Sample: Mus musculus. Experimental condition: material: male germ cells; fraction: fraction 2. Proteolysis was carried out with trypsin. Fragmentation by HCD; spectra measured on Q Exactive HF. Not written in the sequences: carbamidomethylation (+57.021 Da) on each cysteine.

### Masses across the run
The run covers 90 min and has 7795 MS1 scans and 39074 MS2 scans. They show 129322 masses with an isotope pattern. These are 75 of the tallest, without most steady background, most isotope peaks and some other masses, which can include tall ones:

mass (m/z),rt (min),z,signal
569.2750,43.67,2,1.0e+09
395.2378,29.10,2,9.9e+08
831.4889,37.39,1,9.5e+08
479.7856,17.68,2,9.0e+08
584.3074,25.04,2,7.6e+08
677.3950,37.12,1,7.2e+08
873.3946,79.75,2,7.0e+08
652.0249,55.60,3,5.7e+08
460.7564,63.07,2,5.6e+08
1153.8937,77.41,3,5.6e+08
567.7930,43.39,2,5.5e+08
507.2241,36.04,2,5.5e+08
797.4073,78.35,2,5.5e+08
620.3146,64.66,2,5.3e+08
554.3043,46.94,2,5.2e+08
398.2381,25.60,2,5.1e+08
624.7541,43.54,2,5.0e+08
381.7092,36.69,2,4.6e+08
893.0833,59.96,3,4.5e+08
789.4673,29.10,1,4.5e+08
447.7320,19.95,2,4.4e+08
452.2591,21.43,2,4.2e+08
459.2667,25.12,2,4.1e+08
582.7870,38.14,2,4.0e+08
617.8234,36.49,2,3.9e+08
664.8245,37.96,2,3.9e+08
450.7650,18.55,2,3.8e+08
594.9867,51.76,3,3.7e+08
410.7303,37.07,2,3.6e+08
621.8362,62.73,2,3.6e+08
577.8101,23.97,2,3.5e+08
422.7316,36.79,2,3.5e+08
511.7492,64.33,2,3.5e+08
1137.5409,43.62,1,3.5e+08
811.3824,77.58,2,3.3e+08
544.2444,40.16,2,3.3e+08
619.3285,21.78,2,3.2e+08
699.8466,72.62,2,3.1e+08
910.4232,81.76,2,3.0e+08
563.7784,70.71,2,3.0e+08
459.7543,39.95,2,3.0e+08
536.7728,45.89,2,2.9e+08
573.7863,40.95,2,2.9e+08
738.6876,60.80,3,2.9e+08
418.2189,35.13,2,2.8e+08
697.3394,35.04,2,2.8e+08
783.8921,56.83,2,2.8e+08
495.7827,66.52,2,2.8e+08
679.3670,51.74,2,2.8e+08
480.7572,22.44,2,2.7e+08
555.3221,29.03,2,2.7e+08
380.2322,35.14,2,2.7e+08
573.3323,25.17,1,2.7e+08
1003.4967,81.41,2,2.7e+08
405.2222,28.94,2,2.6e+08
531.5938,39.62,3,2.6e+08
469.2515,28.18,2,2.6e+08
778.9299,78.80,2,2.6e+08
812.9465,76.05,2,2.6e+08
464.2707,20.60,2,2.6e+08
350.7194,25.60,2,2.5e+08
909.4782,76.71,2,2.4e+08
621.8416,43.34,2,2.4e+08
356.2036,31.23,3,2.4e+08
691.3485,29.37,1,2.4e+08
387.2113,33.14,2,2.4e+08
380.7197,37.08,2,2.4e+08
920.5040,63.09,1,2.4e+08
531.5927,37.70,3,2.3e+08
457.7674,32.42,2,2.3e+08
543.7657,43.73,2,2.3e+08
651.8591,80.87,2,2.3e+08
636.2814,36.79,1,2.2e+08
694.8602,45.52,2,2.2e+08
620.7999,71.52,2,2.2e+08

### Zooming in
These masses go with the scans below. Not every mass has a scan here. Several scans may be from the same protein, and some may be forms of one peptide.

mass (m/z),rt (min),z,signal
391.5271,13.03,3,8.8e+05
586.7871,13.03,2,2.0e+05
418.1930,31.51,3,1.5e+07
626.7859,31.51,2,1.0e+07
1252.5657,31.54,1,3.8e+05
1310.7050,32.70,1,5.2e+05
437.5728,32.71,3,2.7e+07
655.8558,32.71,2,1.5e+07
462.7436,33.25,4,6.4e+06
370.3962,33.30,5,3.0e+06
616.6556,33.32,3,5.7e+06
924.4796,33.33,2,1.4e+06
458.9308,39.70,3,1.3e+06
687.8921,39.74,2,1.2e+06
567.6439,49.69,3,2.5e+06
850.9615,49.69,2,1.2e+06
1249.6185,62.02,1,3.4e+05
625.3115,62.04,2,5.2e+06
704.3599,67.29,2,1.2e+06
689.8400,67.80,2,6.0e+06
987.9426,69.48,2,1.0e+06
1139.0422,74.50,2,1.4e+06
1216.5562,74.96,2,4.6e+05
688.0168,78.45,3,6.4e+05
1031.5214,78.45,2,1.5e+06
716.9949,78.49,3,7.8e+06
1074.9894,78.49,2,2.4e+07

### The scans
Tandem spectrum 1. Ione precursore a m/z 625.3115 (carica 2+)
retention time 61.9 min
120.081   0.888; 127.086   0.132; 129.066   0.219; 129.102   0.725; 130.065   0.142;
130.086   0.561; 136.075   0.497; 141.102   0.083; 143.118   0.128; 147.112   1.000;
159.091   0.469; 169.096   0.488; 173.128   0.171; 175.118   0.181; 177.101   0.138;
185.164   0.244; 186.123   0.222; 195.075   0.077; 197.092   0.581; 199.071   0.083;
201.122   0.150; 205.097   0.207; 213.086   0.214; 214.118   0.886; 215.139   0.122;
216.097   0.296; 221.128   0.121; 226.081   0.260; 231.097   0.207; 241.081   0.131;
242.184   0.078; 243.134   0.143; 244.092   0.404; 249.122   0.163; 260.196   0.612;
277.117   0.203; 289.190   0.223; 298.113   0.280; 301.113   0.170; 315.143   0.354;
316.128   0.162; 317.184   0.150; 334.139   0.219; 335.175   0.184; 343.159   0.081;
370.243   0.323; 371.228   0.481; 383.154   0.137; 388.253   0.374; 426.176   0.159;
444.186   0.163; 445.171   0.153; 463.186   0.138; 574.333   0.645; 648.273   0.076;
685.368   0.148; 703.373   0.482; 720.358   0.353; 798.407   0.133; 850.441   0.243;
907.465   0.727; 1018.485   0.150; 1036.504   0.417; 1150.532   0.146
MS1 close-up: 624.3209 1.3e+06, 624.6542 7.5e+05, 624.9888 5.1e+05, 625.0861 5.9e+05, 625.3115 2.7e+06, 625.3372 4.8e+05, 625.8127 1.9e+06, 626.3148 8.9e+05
Best hit: VNEGFEWQLK (99%)
From: Dual specificity protein phosphatase 12 (Dusp12, Q9D0T2)
Identified fragments: [(120.081, "immonium F"), (129.102, "y1-H2O"), (130.086, "y1-NH3"), (147.112, "y1"), (159.091, "immonium W"), (177.101, "int(GF-CO)"), (186.123, "a2"), (197.092, "b2-NH3"), (205.097, "int(GF)"), (214.118, "b2"), (216.097, "int(NE-CO)"), (226.081, "int(NE-H2O)"), (242.184, "y2-H2O"), (244.092, "int(NE)"), (249.122, "int(FE-CO)"), (260.196, "y2"), (277.117, "int(FE)"), (301.113, "int(NEG)"), (315.143, "int(WQ)"), (316.128, "int(EW)"), (334.139, "int(EGF)"), (343.159, "b3"), (370.243, "y3-H2O"), (371.228, "y3-NH3"), (383.154, "b4-NH3"), (388.253, "y3"), (426.176, "int(EWQ-H2O)"), (444.186, "int(EWQ)"), (574.333, "y4"), (685.368, "y5-H2O"), (703.373, "y5"), (850.441, "y6"), (907.465, "y7"), (1018.485, "y8-H2O"), (1036.504, "y8")]

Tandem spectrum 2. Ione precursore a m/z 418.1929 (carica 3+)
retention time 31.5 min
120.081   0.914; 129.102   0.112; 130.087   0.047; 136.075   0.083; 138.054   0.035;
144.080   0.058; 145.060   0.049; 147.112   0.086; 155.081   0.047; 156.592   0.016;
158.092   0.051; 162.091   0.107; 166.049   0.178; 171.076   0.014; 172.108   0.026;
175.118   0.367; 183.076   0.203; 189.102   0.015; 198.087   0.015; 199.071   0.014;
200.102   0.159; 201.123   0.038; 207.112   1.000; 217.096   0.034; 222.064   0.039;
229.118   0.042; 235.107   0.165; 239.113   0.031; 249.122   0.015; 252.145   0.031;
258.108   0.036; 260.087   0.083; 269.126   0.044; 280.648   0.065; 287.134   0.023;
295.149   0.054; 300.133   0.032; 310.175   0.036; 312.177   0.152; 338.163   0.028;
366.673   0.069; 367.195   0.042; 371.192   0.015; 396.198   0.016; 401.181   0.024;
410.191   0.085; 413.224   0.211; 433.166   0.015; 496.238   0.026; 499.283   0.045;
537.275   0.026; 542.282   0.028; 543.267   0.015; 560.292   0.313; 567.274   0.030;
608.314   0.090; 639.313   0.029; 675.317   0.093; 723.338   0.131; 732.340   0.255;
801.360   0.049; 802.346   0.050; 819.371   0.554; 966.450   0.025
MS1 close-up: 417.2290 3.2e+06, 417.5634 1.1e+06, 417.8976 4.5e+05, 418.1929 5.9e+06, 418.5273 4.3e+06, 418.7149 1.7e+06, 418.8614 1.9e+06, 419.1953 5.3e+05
Best hit: AQSFSGDFTHR (99%)
From: Transmembrane protein 87A (Tmem87a, Q8BXN9)
Identified fragments: [(120.081, "immonium F"), (145.060, "int(SG)"), (156.592, "y2++"), (158.092, "y1-NH3"), (172.108, "a2"), (175.118, "y1"), (183.076, "b2-NH3"), (200.102, "b2"), (207.112, "int(SF-CO)"), (217.096, "int(SF-H2O)"), (235.107, "int(SF)"), (239.113, "int(TH)"), (249.122, "int(FT)"), (260.087, "int(SGD)"), (269.126, "b3-H2O"), (280.648, "y4++"), (287.134, "b3"), (295.149, "y2-NH3"), (312.177, "y2"), (338.163, "y5++"), (366.673, "y6++"), (396.198, "y3-NH3"), (401.181, "y7-H2O++"), (410.191, "y7++"), (413.224, "y3"), (542.282, "y4-H2O"), (543.267, "y4-NH3"), (560.292, "y4"), (675.317, "y5"), (732.340, "y6"), (801.360, "y7-H2O"), (802.346, "y7-NH3"), (819.371, "y7")]
Probably mixed in: KLQELAAEGYK, 3+, precursor 417.23. Ions: y1 147.112, y2 310.175, y3 367.195, y4 496.238, b4 499.283, y5 567.274

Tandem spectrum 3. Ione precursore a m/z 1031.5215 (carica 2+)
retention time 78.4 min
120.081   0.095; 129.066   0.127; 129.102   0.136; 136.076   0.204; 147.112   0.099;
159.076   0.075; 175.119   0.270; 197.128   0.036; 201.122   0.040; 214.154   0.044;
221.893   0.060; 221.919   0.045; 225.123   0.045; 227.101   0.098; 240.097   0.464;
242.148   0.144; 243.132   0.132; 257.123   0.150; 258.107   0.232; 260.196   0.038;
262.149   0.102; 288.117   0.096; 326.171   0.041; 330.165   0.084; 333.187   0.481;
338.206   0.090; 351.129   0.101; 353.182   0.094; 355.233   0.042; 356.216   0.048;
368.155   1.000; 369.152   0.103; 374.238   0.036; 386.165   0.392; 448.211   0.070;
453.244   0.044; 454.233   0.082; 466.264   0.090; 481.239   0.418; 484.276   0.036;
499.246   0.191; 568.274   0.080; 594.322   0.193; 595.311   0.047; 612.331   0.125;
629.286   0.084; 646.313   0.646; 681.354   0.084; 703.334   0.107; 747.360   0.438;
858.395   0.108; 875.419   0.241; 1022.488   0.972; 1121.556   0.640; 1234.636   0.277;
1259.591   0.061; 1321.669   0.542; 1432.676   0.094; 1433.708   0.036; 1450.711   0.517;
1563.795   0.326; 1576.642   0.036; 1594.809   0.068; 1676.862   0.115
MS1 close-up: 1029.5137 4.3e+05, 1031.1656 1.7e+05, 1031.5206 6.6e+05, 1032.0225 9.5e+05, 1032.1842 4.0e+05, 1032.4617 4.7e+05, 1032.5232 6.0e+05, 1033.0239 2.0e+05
Best hit: EQQLLESLVFQTPTDASR (99%)
From: Serine/threonine-protein kinase B-raf (Braf, P28028)
Identified fragments: [(120.081, "immonium F"), (159.076, "int(AS)"), (175.119, "y1"), (201.122, "int(SL)"), (214.154, "int(QL-CO)"), (225.123, "int(LE-H2O)"), (240.097, "b2-H2O"), (242.148, "int(QL)"), (243.132, "int(LE)"), (257.123, "int(QQ)"), (258.107, "b2"), (262.149, "y2"), (288.117, "int(TDA)"), (330.165, "int(LES)"), (333.187, "y3"), (338.206, "int(LLE-H2O)"), (355.233, "int(QLL)"), (356.216, "int(LLE)"), (368.155, "b3-H2O"), (386.165, "b3"), (448.211, "y4"), (481.239, "b4-H2O"), (484.276, "int(QLLE)"), (499.246, "b4"), (594.322, "b5-H2O"), (595.311, "b5-NH3"), (612.331, "b5"), (629.286, "y6-NH3"), (646.313, "y6"), (747.360, "y7"), (858.395, "y8-NH3"), (875.419, "y8"), (1022.488, "y9"), (1121.556, "y10"), (1234.636, "y11"), (1321.669, "y12"), (1450.711, "y13"), (1563.795, "y14")]

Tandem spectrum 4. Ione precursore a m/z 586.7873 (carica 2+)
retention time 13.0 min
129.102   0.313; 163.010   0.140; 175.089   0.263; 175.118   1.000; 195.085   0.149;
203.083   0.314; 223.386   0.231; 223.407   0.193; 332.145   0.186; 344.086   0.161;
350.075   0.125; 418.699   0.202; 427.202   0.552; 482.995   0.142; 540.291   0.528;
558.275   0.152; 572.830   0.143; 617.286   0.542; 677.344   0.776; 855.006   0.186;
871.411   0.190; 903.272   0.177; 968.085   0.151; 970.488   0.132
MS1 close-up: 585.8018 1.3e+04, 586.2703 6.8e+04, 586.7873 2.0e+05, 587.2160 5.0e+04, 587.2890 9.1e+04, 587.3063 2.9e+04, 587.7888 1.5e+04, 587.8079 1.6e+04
Best hit: MAVGHHIHDR (99%)
From: Myeloid leukemia factor 1 (Mlf1, Q9QWV4)
Identified fragments: [(175.089, "a2"), (175.118, "y1"), (195.085, "int(GH)"), (203.083, "b2"), (332.145, "int(GHH)"), (427.202, "y3"), (540.291, "y4"), (677.344, "y5"), (970.488, "y8")]

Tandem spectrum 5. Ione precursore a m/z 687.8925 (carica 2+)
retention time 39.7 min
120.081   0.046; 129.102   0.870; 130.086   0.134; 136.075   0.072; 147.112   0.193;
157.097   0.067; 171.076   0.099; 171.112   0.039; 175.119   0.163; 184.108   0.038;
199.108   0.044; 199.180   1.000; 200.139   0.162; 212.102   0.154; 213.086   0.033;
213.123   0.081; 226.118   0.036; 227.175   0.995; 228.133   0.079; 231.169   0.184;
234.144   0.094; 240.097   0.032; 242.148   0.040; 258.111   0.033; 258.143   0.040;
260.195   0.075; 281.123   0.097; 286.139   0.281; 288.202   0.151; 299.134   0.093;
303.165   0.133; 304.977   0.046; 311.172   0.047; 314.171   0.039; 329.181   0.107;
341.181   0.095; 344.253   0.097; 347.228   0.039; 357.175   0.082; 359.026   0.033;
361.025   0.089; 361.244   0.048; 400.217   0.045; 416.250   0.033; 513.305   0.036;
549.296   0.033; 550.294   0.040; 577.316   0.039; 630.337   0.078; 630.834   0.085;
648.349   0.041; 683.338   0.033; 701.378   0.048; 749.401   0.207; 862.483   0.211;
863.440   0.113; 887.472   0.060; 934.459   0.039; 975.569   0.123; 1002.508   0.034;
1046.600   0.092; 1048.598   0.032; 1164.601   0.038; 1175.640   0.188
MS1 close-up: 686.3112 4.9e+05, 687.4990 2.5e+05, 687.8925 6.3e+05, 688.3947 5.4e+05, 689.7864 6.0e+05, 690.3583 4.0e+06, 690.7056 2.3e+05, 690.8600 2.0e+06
Best hit: AKEALITASETLK (99%)
From: Structural maintenance of chromosomes protein 4 (Smc4, Q8CG47)
Identified fragments: [(129.102, "y1-H2O"), (130.086, "y1-NH3"), (147.112, "y1"), (200.139, "b2"), (260.195, "y2"), (311.172, "b3-H2O"), (314.171, "int(EAL)"), (329.181, "b3"), (361.244, "y3"), (400.217, "b4"), (513.305, "b5"), (549.296, "b11-H2O++"), (577.316, "y5"), (630.337, "y6-H2O"), (648.349, "y6"), (749.401, "y7"), (862.483, "y8"), (975.569, "y9"), (1046.600, "y10"), (1175.640, "y11")]

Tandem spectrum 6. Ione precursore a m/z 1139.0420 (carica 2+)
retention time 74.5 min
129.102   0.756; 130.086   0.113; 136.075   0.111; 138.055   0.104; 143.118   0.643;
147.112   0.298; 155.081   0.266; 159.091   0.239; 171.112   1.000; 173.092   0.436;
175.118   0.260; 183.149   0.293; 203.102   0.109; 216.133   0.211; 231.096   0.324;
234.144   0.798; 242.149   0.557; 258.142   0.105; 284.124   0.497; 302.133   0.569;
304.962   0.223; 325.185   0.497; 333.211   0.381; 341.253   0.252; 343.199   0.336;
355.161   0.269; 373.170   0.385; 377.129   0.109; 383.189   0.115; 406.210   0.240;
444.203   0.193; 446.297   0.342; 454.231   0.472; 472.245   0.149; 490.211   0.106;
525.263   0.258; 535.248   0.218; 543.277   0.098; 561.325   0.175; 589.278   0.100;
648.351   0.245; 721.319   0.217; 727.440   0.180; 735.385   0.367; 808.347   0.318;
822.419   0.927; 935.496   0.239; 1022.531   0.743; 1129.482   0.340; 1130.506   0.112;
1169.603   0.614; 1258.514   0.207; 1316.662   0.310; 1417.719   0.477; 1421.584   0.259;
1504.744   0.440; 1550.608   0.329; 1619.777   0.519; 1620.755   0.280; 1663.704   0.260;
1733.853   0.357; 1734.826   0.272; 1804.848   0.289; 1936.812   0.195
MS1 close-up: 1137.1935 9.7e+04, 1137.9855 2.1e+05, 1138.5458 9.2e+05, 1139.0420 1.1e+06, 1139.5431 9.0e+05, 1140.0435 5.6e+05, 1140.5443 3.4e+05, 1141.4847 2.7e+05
Best hit: KIVSWLEYESSFSGEEMQK (90%)
From: Peptidyl-prolyl cis-trans isomerase FKBP4 (Fkbp4, P30416)
Identified fragments: [(129.102, "y1-H2O"), (130.086, "y1-NH3"), (136.075, "immonium Y"), (147.112, "y1"), (159.091, "immonium W"), (258.142, "y2-NH3"), (341.253, "b3"), (406.210, "y3"), (535.248, "y4"), (721.319, "y6"), (727.440, "b6"), (808.347, "y7"), (1129.482, "y10"), (1130.506, "p-NH3++"), (1258.514, "y11"), (1421.584, "y12"), (1550.608, "y13"), (1663.704, "y14"), (1936.812, "y16")]

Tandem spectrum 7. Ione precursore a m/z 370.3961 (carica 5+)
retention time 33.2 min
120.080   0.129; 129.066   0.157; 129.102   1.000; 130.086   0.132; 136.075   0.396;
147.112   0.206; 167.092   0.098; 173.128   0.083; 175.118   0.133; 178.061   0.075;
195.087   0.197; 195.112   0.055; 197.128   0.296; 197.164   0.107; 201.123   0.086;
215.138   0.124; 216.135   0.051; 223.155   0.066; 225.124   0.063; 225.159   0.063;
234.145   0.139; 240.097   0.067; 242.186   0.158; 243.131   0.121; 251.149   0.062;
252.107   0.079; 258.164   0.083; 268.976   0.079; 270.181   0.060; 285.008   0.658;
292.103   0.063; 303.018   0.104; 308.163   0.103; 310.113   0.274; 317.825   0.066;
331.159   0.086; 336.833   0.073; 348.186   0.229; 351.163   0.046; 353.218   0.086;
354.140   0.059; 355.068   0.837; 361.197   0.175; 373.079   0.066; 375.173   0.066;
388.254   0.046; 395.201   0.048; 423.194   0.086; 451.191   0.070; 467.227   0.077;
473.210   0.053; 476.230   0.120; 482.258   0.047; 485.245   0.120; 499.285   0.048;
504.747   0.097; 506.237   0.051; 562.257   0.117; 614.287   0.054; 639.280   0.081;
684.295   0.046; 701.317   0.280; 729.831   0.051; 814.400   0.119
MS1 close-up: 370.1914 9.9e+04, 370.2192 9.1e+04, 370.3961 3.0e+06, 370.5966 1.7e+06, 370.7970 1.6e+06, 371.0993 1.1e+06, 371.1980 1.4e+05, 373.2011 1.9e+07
Best hit: LKLEQIDGHISEHNSK (99%)
From: Structural maintenance of chromosomes protein 4 (Smc4, Q8CG47)
Identified fragments: [(129.102, "y1-H2O"), (130.086, "y1-NH3"), (147.112, "y1"), (216.135, "y2-H2O"), (225.159, "b2-NH3"), (234.145, "y2"), (242.186, "b2"), (310.113, "int(DGH)"), (317.825, "y8+++"), (331.159, "y3-NH3"), (336.833, "y9+++"), (348.186, "y3"), (351.163, "y6++"), (354.140, "int(SEH)"), (375.173, "y10+++"), (395.201, "int(GHIS)"), (423.194, "int(IDGH)"), (476.230, "y8++"), (485.245, "y4"), (499.285, "int(KLEQ)"), (504.747, "y9++"), (562.257, "y10++"), (614.287, "y5"), (684.295, "y6-NH3"), (701.317, "y6"), (814.400, "y7")]

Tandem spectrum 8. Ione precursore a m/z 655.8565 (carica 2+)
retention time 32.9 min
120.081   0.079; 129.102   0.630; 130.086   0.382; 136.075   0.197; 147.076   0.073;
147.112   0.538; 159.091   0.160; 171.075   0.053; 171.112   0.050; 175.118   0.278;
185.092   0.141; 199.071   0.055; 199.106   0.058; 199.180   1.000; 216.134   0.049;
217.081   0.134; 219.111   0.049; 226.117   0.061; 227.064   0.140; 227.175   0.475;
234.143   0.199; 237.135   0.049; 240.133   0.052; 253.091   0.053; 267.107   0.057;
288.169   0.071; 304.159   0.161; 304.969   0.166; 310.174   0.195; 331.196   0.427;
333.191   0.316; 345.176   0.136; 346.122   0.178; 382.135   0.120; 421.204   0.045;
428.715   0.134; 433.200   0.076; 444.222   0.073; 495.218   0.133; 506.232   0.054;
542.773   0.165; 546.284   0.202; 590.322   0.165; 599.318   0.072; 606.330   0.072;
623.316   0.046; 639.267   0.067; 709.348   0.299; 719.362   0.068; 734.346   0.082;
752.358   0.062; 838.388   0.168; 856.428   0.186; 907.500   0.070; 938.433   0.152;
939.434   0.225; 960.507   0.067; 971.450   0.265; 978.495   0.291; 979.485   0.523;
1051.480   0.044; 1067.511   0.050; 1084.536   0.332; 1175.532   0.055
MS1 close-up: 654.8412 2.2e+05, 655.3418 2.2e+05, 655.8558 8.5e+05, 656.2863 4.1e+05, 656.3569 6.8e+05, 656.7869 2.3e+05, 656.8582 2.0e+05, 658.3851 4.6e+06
Best hit: IILDHEKEWK (99%)
From: Arginine--tRNA ligase, cytoplasmic (Rars1, Q9D0I9)
Identified fragments: [(129.102, "y1-H2O"), (130.086, "y1-NH3"), (147.112, "y1"), (159.091, "immonium W"), (199.180, "a2"), (227.175, "b2"), (253.091, "int(DH)"), (267.107, "int(HE)"), (333.191, "y2"), (382.135, "int(DHE)"), (428.715, "y6++"), (444.222, "y3-H2O"), (495.218, "int(LDHE)"), (542.773, "y8++"), (590.322, "y4"), (599.318, "y9++"), (719.362, "y5"), (856.428, "y6"), (960.507, "b8-H2O"), (971.450, "y7"), (1067.511, "y8-NH3"), (1084.536, "y8")]

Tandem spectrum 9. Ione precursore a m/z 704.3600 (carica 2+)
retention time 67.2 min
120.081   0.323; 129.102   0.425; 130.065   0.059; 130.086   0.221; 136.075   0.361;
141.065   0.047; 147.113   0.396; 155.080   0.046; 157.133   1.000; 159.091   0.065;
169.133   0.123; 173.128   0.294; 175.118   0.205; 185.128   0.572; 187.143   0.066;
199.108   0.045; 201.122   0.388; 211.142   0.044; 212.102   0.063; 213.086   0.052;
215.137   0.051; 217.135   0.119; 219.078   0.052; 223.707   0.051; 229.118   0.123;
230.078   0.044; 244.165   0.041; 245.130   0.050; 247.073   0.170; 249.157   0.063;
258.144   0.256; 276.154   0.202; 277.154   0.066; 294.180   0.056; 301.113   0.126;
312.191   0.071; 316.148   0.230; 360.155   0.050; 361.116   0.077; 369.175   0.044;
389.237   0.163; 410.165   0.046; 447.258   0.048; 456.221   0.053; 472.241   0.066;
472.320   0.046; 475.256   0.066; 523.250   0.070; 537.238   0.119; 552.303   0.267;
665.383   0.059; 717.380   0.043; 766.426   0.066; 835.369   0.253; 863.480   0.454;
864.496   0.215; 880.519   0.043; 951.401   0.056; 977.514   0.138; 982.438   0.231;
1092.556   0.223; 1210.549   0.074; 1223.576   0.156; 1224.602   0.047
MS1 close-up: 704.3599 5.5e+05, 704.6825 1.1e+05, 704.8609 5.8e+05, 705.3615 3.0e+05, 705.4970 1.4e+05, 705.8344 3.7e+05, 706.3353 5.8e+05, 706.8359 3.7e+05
Best hit: ALMDNPTLYLEK (99%)
From: Transcription initiation factor TFIID subunit 6 (Taf6, Q62311)
Identified fragments: [(129.102, "y1-H2O"), (130.086, "y1-NH3"), (136.075, "immonium Y"), (147.113, "y1"), (157.133, "a2"), (185.128, "b2"), (187.143, "int(TL-CO)"), (199.108, "int(PT)"), (212.102, "int(NP)"), (215.137, "int(TL)"), (217.135, "int(LM-CO)"), (219.078, "int(MD-CO)"), (230.078, "int(DN)"), (245.130, "int(LM)"), (247.073, "int(MD)"), (249.157, "int(LY-CO)"), (258.144, "y2-H2O"), (276.154, "y2"), (277.154, "int(LY)"), (294.180, "int(PTL-H2O)"), (312.191, "int(PTL)"), (360.155, "int(LMD)"), (361.116, "int(MDN)"), (389.237, "y3"), (475.256, "int(PTLY)"), (552.303, "y4"), (665.383, "y5"), (717.380, "int(PTLYLE)"), (766.426, "y6"), (863.480, "y7"), (977.514, "y8"), (1092.556, "y9"), (1223.576, "y10")]

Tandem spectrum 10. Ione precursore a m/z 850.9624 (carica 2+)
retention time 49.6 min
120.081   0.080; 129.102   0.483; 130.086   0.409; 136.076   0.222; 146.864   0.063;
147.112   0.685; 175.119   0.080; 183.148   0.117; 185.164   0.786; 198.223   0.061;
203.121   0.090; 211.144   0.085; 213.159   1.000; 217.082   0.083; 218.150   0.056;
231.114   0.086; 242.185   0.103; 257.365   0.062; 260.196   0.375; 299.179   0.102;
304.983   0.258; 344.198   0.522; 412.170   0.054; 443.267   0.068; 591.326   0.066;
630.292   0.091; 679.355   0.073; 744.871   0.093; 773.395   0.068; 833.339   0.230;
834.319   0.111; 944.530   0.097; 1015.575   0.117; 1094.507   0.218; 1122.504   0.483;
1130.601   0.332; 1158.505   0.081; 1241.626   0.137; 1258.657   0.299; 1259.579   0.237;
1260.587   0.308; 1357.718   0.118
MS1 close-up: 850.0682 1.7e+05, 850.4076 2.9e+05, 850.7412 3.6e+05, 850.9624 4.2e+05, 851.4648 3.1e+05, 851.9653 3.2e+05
Best hit: VIMVQDAGKQEELLK (99%)
From: Protein ECT2 (Ect2, Q07139)
Identified fragments: [(129.102, "y1-H2O"), (130.086, "y1-NH3"), (147.112, "y1"), (185.164, "a2"), (203.121, "int(MV-CO)"), (213.159, "b2"), (231.114, "int(MV)"), (242.185, "y2-H2O"), (260.196, "y2"), (344.198, "b3"), (443.267, "b4"), (944.530, "y8"), (1015.575, "y9"), (1130.601, "y10"), (1241.626, "y11-NH3"), (1258.657, "y11"), (1357.718, "y12")]

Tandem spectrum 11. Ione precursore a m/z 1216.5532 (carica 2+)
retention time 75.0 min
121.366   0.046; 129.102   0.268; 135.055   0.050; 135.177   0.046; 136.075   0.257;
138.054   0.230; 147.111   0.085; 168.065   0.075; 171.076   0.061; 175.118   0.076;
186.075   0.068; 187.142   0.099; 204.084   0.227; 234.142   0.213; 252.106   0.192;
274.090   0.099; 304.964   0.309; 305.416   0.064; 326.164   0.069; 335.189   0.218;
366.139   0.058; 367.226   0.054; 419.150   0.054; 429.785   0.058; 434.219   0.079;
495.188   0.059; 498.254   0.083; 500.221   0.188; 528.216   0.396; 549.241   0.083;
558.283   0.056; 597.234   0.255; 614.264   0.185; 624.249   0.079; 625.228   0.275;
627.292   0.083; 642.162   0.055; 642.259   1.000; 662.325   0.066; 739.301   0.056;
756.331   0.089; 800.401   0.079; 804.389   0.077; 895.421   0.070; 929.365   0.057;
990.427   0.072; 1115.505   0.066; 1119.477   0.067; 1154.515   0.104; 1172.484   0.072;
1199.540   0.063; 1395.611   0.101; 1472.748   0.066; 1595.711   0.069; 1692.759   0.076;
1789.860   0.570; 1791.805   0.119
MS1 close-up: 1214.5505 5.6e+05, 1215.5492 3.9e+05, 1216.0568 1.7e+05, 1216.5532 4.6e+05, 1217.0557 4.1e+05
Best hit: FGGEHNPPSIYLEAYEEYTSK as its M+1 isotope (99%)
From: Serine/threonine-protein kinase B-raf (Braf, P28028)
Identified fragments: [(129.102, "y1-H2O"), (136.075, "immonium Y"), (147.111, "y1"), (234.142, "y2"), (252.106, "int(HN)"), (335.189, "y3"), (498.254, "y4"), (500.221, "a5"), (528.216, "b5"), (558.283, "int(PPSIY)"), (614.264, "a6"), (624.249, "b6-H2O"), (625.228, "b6-NH3"), (627.292, "y5"), (642.259, "b6"), (739.301, "y6-NH3"), (756.331, "y6"), (895.421, "y15++"), (990.427, "y8"), (1119.477, "y9"), (1199.540, "b11"), (1395.611, "y11"), (1595.711, "y13"), (1692.759, "y14"), (1789.860, "y15")]

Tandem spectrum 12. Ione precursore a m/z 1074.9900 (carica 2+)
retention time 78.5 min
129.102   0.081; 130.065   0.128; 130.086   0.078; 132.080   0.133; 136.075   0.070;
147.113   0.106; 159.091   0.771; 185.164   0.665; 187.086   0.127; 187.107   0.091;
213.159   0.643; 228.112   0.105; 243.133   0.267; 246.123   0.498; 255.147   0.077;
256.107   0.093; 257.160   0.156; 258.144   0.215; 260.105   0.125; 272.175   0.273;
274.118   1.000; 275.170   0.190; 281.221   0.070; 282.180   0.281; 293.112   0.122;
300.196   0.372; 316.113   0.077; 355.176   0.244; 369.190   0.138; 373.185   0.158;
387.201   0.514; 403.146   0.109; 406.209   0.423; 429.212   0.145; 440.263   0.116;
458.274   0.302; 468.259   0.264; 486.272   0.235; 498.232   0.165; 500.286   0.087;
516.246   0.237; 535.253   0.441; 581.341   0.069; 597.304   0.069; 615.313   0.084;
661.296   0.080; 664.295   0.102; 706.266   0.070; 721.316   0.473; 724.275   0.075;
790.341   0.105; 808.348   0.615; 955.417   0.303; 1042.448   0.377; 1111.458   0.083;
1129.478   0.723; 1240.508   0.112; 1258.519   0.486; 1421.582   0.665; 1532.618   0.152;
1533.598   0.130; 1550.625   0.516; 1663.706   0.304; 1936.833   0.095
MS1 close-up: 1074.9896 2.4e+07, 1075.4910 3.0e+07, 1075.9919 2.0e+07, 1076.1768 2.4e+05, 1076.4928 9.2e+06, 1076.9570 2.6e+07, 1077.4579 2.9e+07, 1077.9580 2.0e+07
Compared with scan 6, this peptide measures about 128.10 Da lighter. Recurring here: that scan's y6, y7, y10, y11, y12, y13, y14 and y16.
Best hit: IVSWLEYESSFSGEEMQK (99%)
From: Peptidyl-prolyl cis-trans isomerase FKBP4 (Fkbp4, P30416)
Identified fragments: [(129.102, "y1-H2O"), (130.086, "y1-NH3"), (136.075, "immonium Y"), (147.113, "y1"), (159.091, "immonium W"), (185.164, "a2"), (187.107, "int(VS)"), (213.159, "b2"), (243.133, "int(LE)"), (246.123, "int(SW-CO)"), (256.107, "int(SW-H2O)"), (257.160, "y2-H2O"), (258.144, "y2-NH3"), (260.105, "int(MQ)"), (274.118, "int(SW)"), (275.170, "y2"), (282.180, "b3-H2O"), (293.112, "int(EY)"), (316.113, "int(GEE)"), (355.176, "int(VSW-H2O)"), (369.190, "int(SWL-H2O)"), (373.185, "int(VSW)"), (387.201, "int(SWL)"), (403.146, "int(SGEE)"), (406.209, "y3"), (429.212, "int(WLE)"), (458.274, "a4"), (468.259, "b4-H2O"), (486.272, "b4"), (516.246, "int(SWLE)"), (535.253, "y4"), (581.341, "b5-H2O"), (664.295, "y5"), (721.316, "y6"), (790.341, "y7-H2O"), (808.348, "y7"), (955.417, "y8"), (1042.448, "y9"), (1111.458, "y10-H2O"), (1129.478, "y10"), (1240.508, "y11-H2O"), (1258.519, "y11"), (1421.582, "y12"), (1532.618, "y13-H2O"), (1533.598, "y13-NH3"), (1550.625, "y13"), (1663.706, "y14"), (1936.833, "y16")]

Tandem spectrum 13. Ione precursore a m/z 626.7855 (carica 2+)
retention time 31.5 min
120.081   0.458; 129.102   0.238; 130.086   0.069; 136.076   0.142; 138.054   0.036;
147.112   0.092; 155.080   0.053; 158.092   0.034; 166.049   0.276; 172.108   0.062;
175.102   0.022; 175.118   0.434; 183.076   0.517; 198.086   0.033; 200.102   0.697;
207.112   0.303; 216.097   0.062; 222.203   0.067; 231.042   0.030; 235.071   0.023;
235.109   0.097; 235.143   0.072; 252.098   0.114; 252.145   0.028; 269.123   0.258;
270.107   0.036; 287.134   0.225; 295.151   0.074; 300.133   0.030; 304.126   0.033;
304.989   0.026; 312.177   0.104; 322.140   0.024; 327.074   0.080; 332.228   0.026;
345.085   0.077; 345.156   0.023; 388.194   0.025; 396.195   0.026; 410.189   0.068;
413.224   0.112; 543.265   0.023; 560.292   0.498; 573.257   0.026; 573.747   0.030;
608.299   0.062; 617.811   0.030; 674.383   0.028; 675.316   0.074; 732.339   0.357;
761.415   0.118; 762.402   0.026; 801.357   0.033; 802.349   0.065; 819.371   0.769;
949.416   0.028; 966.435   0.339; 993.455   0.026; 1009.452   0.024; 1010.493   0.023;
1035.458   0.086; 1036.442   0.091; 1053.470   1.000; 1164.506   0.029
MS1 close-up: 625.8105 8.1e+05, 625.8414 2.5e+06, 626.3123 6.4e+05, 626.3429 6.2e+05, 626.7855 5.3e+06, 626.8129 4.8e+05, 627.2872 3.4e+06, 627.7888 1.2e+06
The same neutral mass as scan 2, in a different charge state and at about the same time. Shared peaks include scan 2's y1, y2, y3, y4, y5, y6, y7 and y7++.
Best hit: AQSFSGDFTHR (99%)
From: Transmembrane protein 87A (Tmem87a, Q8BXN9)
Identified fragments: [(120.081, "immonium F"), (158.092, "y1-NH3"), (172.108, "a2"), (175.118, "y1"), (183.076, "b2-NH3"), (198.086, "int(QS-H2O)"), (200.102, "b2"), (207.112, "int(SF-CO)"), (216.097, "int(QS)"), (235.109, "int(SF)"), (269.123, "b3-H2O"), (270.107, "b3-NH3"), (287.134, "b3"), (295.151, "y2-NH3"), (304.126, "int(SFS-H2O)"), (312.177, "y2"), (322.140, "int(SFS)"), (396.195, "y3-NH3"), (410.189, "y7++"), (413.224, "y3"), (543.265, "y4-NH3"), (560.292, "y4"), (675.316, "y5"), (732.339, "y6"), (801.357, "y7-H2O"), (802.349, "y7-NH3"), (819.371, "y7"), (949.416, "y8-NH3"), (966.435, "y8"), (1035.458, "y9-H2O"), (1036.442, "y9-NH3"), (1053.470, "y9"), (1164.506, "y10-NH3")]

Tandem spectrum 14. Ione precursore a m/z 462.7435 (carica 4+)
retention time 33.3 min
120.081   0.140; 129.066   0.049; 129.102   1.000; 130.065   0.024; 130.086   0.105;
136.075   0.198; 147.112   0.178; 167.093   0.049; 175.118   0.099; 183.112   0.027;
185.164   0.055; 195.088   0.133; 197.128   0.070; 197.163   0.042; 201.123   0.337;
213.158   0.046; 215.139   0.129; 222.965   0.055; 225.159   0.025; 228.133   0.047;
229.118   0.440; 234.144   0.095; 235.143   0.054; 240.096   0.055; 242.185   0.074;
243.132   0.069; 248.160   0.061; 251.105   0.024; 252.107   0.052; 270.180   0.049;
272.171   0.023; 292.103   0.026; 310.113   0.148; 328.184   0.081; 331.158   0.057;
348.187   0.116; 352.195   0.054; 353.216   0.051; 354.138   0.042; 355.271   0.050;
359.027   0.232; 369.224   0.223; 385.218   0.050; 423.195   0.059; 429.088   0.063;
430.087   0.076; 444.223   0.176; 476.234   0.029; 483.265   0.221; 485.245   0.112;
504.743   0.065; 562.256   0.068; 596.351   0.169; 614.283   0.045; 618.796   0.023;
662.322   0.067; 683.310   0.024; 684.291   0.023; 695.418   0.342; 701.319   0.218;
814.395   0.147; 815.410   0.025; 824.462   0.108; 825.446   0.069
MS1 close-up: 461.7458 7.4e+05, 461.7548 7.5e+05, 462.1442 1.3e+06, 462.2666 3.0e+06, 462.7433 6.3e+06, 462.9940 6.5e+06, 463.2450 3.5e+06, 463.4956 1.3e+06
Same neutral mass as scan 7, at another charge and at about the same time. Shared peaks include scan 7's y3, y4, y5, y6, y7, y8++, y9++ and y10++.
Best hit: LKLEQIDGHISEHNSK (99%)
From: Structural maintenance of chromosomes protein 4 (Smc4, Q8CG47)
Identified fragments: [(129.102, "y1-H2O"), (130.086, "y1-NH3"), (147.112, "y1"), (225.159, "b2-NH3"), (234.144, "y2"), (242.185, "b2"), (310.113, "int(DGH)"), (331.158, "y3-NH3"), (348.187, "y3"), (354.138, "int(SEH)"), (355.271, "b3"), (423.195, "int(IDGH)"), (476.234, "y8++"), (485.245, "y4"), (504.743, "y9++"), (562.256, "y10++"), (614.283, "y5"), (618.796, "y11++"), (683.310, "y6-H2O"), (684.291, "y6-NH3"), (701.319, "y6"), (814.395, "y7")]
Probably mixed in: VEVLNPPR, 2+, precursor 462.27. Ions: y1 175.118, b2 229.118, y2 272.171, b3 328.184, y3 369.224, y4 483.265, y5 596.351, y6 695.418, y7 824.462

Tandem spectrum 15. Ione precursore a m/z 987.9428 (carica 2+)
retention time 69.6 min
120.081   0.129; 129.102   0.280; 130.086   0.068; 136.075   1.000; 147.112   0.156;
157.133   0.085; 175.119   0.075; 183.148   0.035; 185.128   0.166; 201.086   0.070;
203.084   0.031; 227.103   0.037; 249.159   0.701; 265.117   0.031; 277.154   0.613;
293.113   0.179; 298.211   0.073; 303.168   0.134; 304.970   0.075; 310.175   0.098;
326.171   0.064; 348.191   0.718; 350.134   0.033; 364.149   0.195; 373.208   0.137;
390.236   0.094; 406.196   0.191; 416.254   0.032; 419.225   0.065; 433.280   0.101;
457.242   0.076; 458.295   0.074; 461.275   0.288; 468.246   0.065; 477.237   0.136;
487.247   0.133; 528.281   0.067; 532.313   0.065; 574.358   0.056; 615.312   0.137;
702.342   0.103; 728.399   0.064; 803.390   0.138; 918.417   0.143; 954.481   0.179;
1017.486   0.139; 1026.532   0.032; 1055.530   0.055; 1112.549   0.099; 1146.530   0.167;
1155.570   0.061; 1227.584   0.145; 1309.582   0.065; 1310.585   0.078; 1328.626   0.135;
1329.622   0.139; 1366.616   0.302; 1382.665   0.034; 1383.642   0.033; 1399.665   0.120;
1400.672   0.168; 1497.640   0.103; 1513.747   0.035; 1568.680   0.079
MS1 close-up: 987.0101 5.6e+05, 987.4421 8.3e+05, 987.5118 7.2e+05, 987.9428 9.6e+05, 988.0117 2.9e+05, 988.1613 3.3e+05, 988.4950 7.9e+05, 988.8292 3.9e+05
Best hit: LYEAMGYEVDTSSAFYK as its M+1 isotope (99%)
From: Dual specificity protein phosphatase 12 (Dusp12, Q9D0T2)
Identified fragments: [(120.081, "immonium F"), (129.102, "y1-H2O"), (130.086, "y1-NH3"), (136.075, "immonium Y"), (147.112, "y1"), (201.086, "int(EA)"), (203.084, "int(AM)"), (249.159, "a2"), (265.117, "int(YE-CO)"), (277.154, "b2"), (293.113, "int(YE)"), (310.175, "y2"), (350.134, "int(GYE)"), (364.149, "int(YEA)"), (406.196, "b3"), (457.242, "y3"), (477.237, "b4"), (528.281, "y4"), (615.312, "y5"), (702.342, "y6"), (803.390, "y7"), (918.417, "y8"), (1017.486, "y9"), (1146.530, "y10"), (1309.582, "y11"), (1310.585, "y11 13C"), (1366.616, "y12"), (1497.640, "y13"), (1568.680, "y14")]

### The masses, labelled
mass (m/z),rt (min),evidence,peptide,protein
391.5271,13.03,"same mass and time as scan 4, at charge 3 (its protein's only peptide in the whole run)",MAVGHHIHDR,Mlf1 (rests on one peptide)
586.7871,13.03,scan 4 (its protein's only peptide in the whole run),MAVGHHIHDR,Mlf1 (rests on one peptide)
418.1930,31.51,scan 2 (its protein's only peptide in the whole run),AQSFSGDFTHR,Tmem87a (rests on one peptide)
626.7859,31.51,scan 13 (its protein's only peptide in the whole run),AQSFSGDFTHR,Tmem87a (rests on one peptide)
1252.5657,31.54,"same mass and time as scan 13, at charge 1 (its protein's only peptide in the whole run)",AQSFSGDFTHR,Tmem87a (rests on one peptide)
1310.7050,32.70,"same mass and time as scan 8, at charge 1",IILDHEKEWK,Rars1
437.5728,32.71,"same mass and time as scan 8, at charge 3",IILDHEKEWK,Rars1
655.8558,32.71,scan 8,IILDHEKEWK,Rars1
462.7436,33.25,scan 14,LKLEQIDGHISEHNSK,Smc4
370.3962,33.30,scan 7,LKLEQIDGHISEHNSK,Smc4
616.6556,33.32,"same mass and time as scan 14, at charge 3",LKLEQIDGHISEHNSK,Smc4
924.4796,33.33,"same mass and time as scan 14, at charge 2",LKLEQIDGHISEHNSK,Smc4
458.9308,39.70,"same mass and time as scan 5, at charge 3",AKEALITASETLK,Smc4
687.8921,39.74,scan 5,AKEALITASETLK,Smc4
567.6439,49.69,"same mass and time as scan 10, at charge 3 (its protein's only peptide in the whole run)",VIMVQDAGKQEELLK,Ect2 (rests on one peptide)
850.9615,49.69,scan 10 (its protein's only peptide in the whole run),VIMVQDAGKQEELLK,Ect2 (rests on one peptide)
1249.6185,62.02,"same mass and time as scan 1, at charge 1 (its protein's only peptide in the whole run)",VNEGFEWQLK,Dusp12 (rests on one peptide)
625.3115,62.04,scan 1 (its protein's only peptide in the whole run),VNEGFEWQLK,Dusp12 (rests on one peptide)
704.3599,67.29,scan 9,ALMDNPTLYLEK,Taf6
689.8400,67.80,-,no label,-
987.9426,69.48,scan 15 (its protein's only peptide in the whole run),LYEAMGYEVDTSSAFYK as its M+1 isotope,Dusp12 (rests on one peptide)
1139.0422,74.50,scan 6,KIVSWLEYESSFSGEEMQK,Fkbp4
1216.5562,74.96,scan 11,FGGEHNPPSIYLEAYEEYTSK as its M+1 isotope,Braf
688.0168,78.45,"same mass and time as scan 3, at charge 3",EQQLLESLVFQTPTDASR,Braf
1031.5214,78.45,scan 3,EQQLLESLVFQTPTDASR,Braf
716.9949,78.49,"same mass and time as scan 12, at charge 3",IVSWLEYESSFSGEEMQK,Fkbp4
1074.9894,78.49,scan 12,IVSWLEYESSFSGEEMQK,Fkbp4

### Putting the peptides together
- Scans 1 and 15: 2 peptides of Dual specificity protein phosphatase 12 (Dusp12, Q9D0T2). These scans cover residues 153-179 of its 339 residues.
- Scans 3 and 11: 2 peptides of Serine/threonine-protein kinase B-raf (Braf, P28028). These scans cover residues 85-105 and 113-130 of its 751 residues.
- Scans 5, 7 and 14: 2 peptides of Structural maintenance of chromosomes protein 4 (Smc4, Q8CG47). These scans cover residues 521-533 and 1014-1029 of its 1286 residues.
- Scans 6 and 12: 2 peptides of Peptidyl-prolyl cis-trans isomerase FKBP4 (Fkbp4, P30416). These scans cover residues 295-313 of its 458 residues.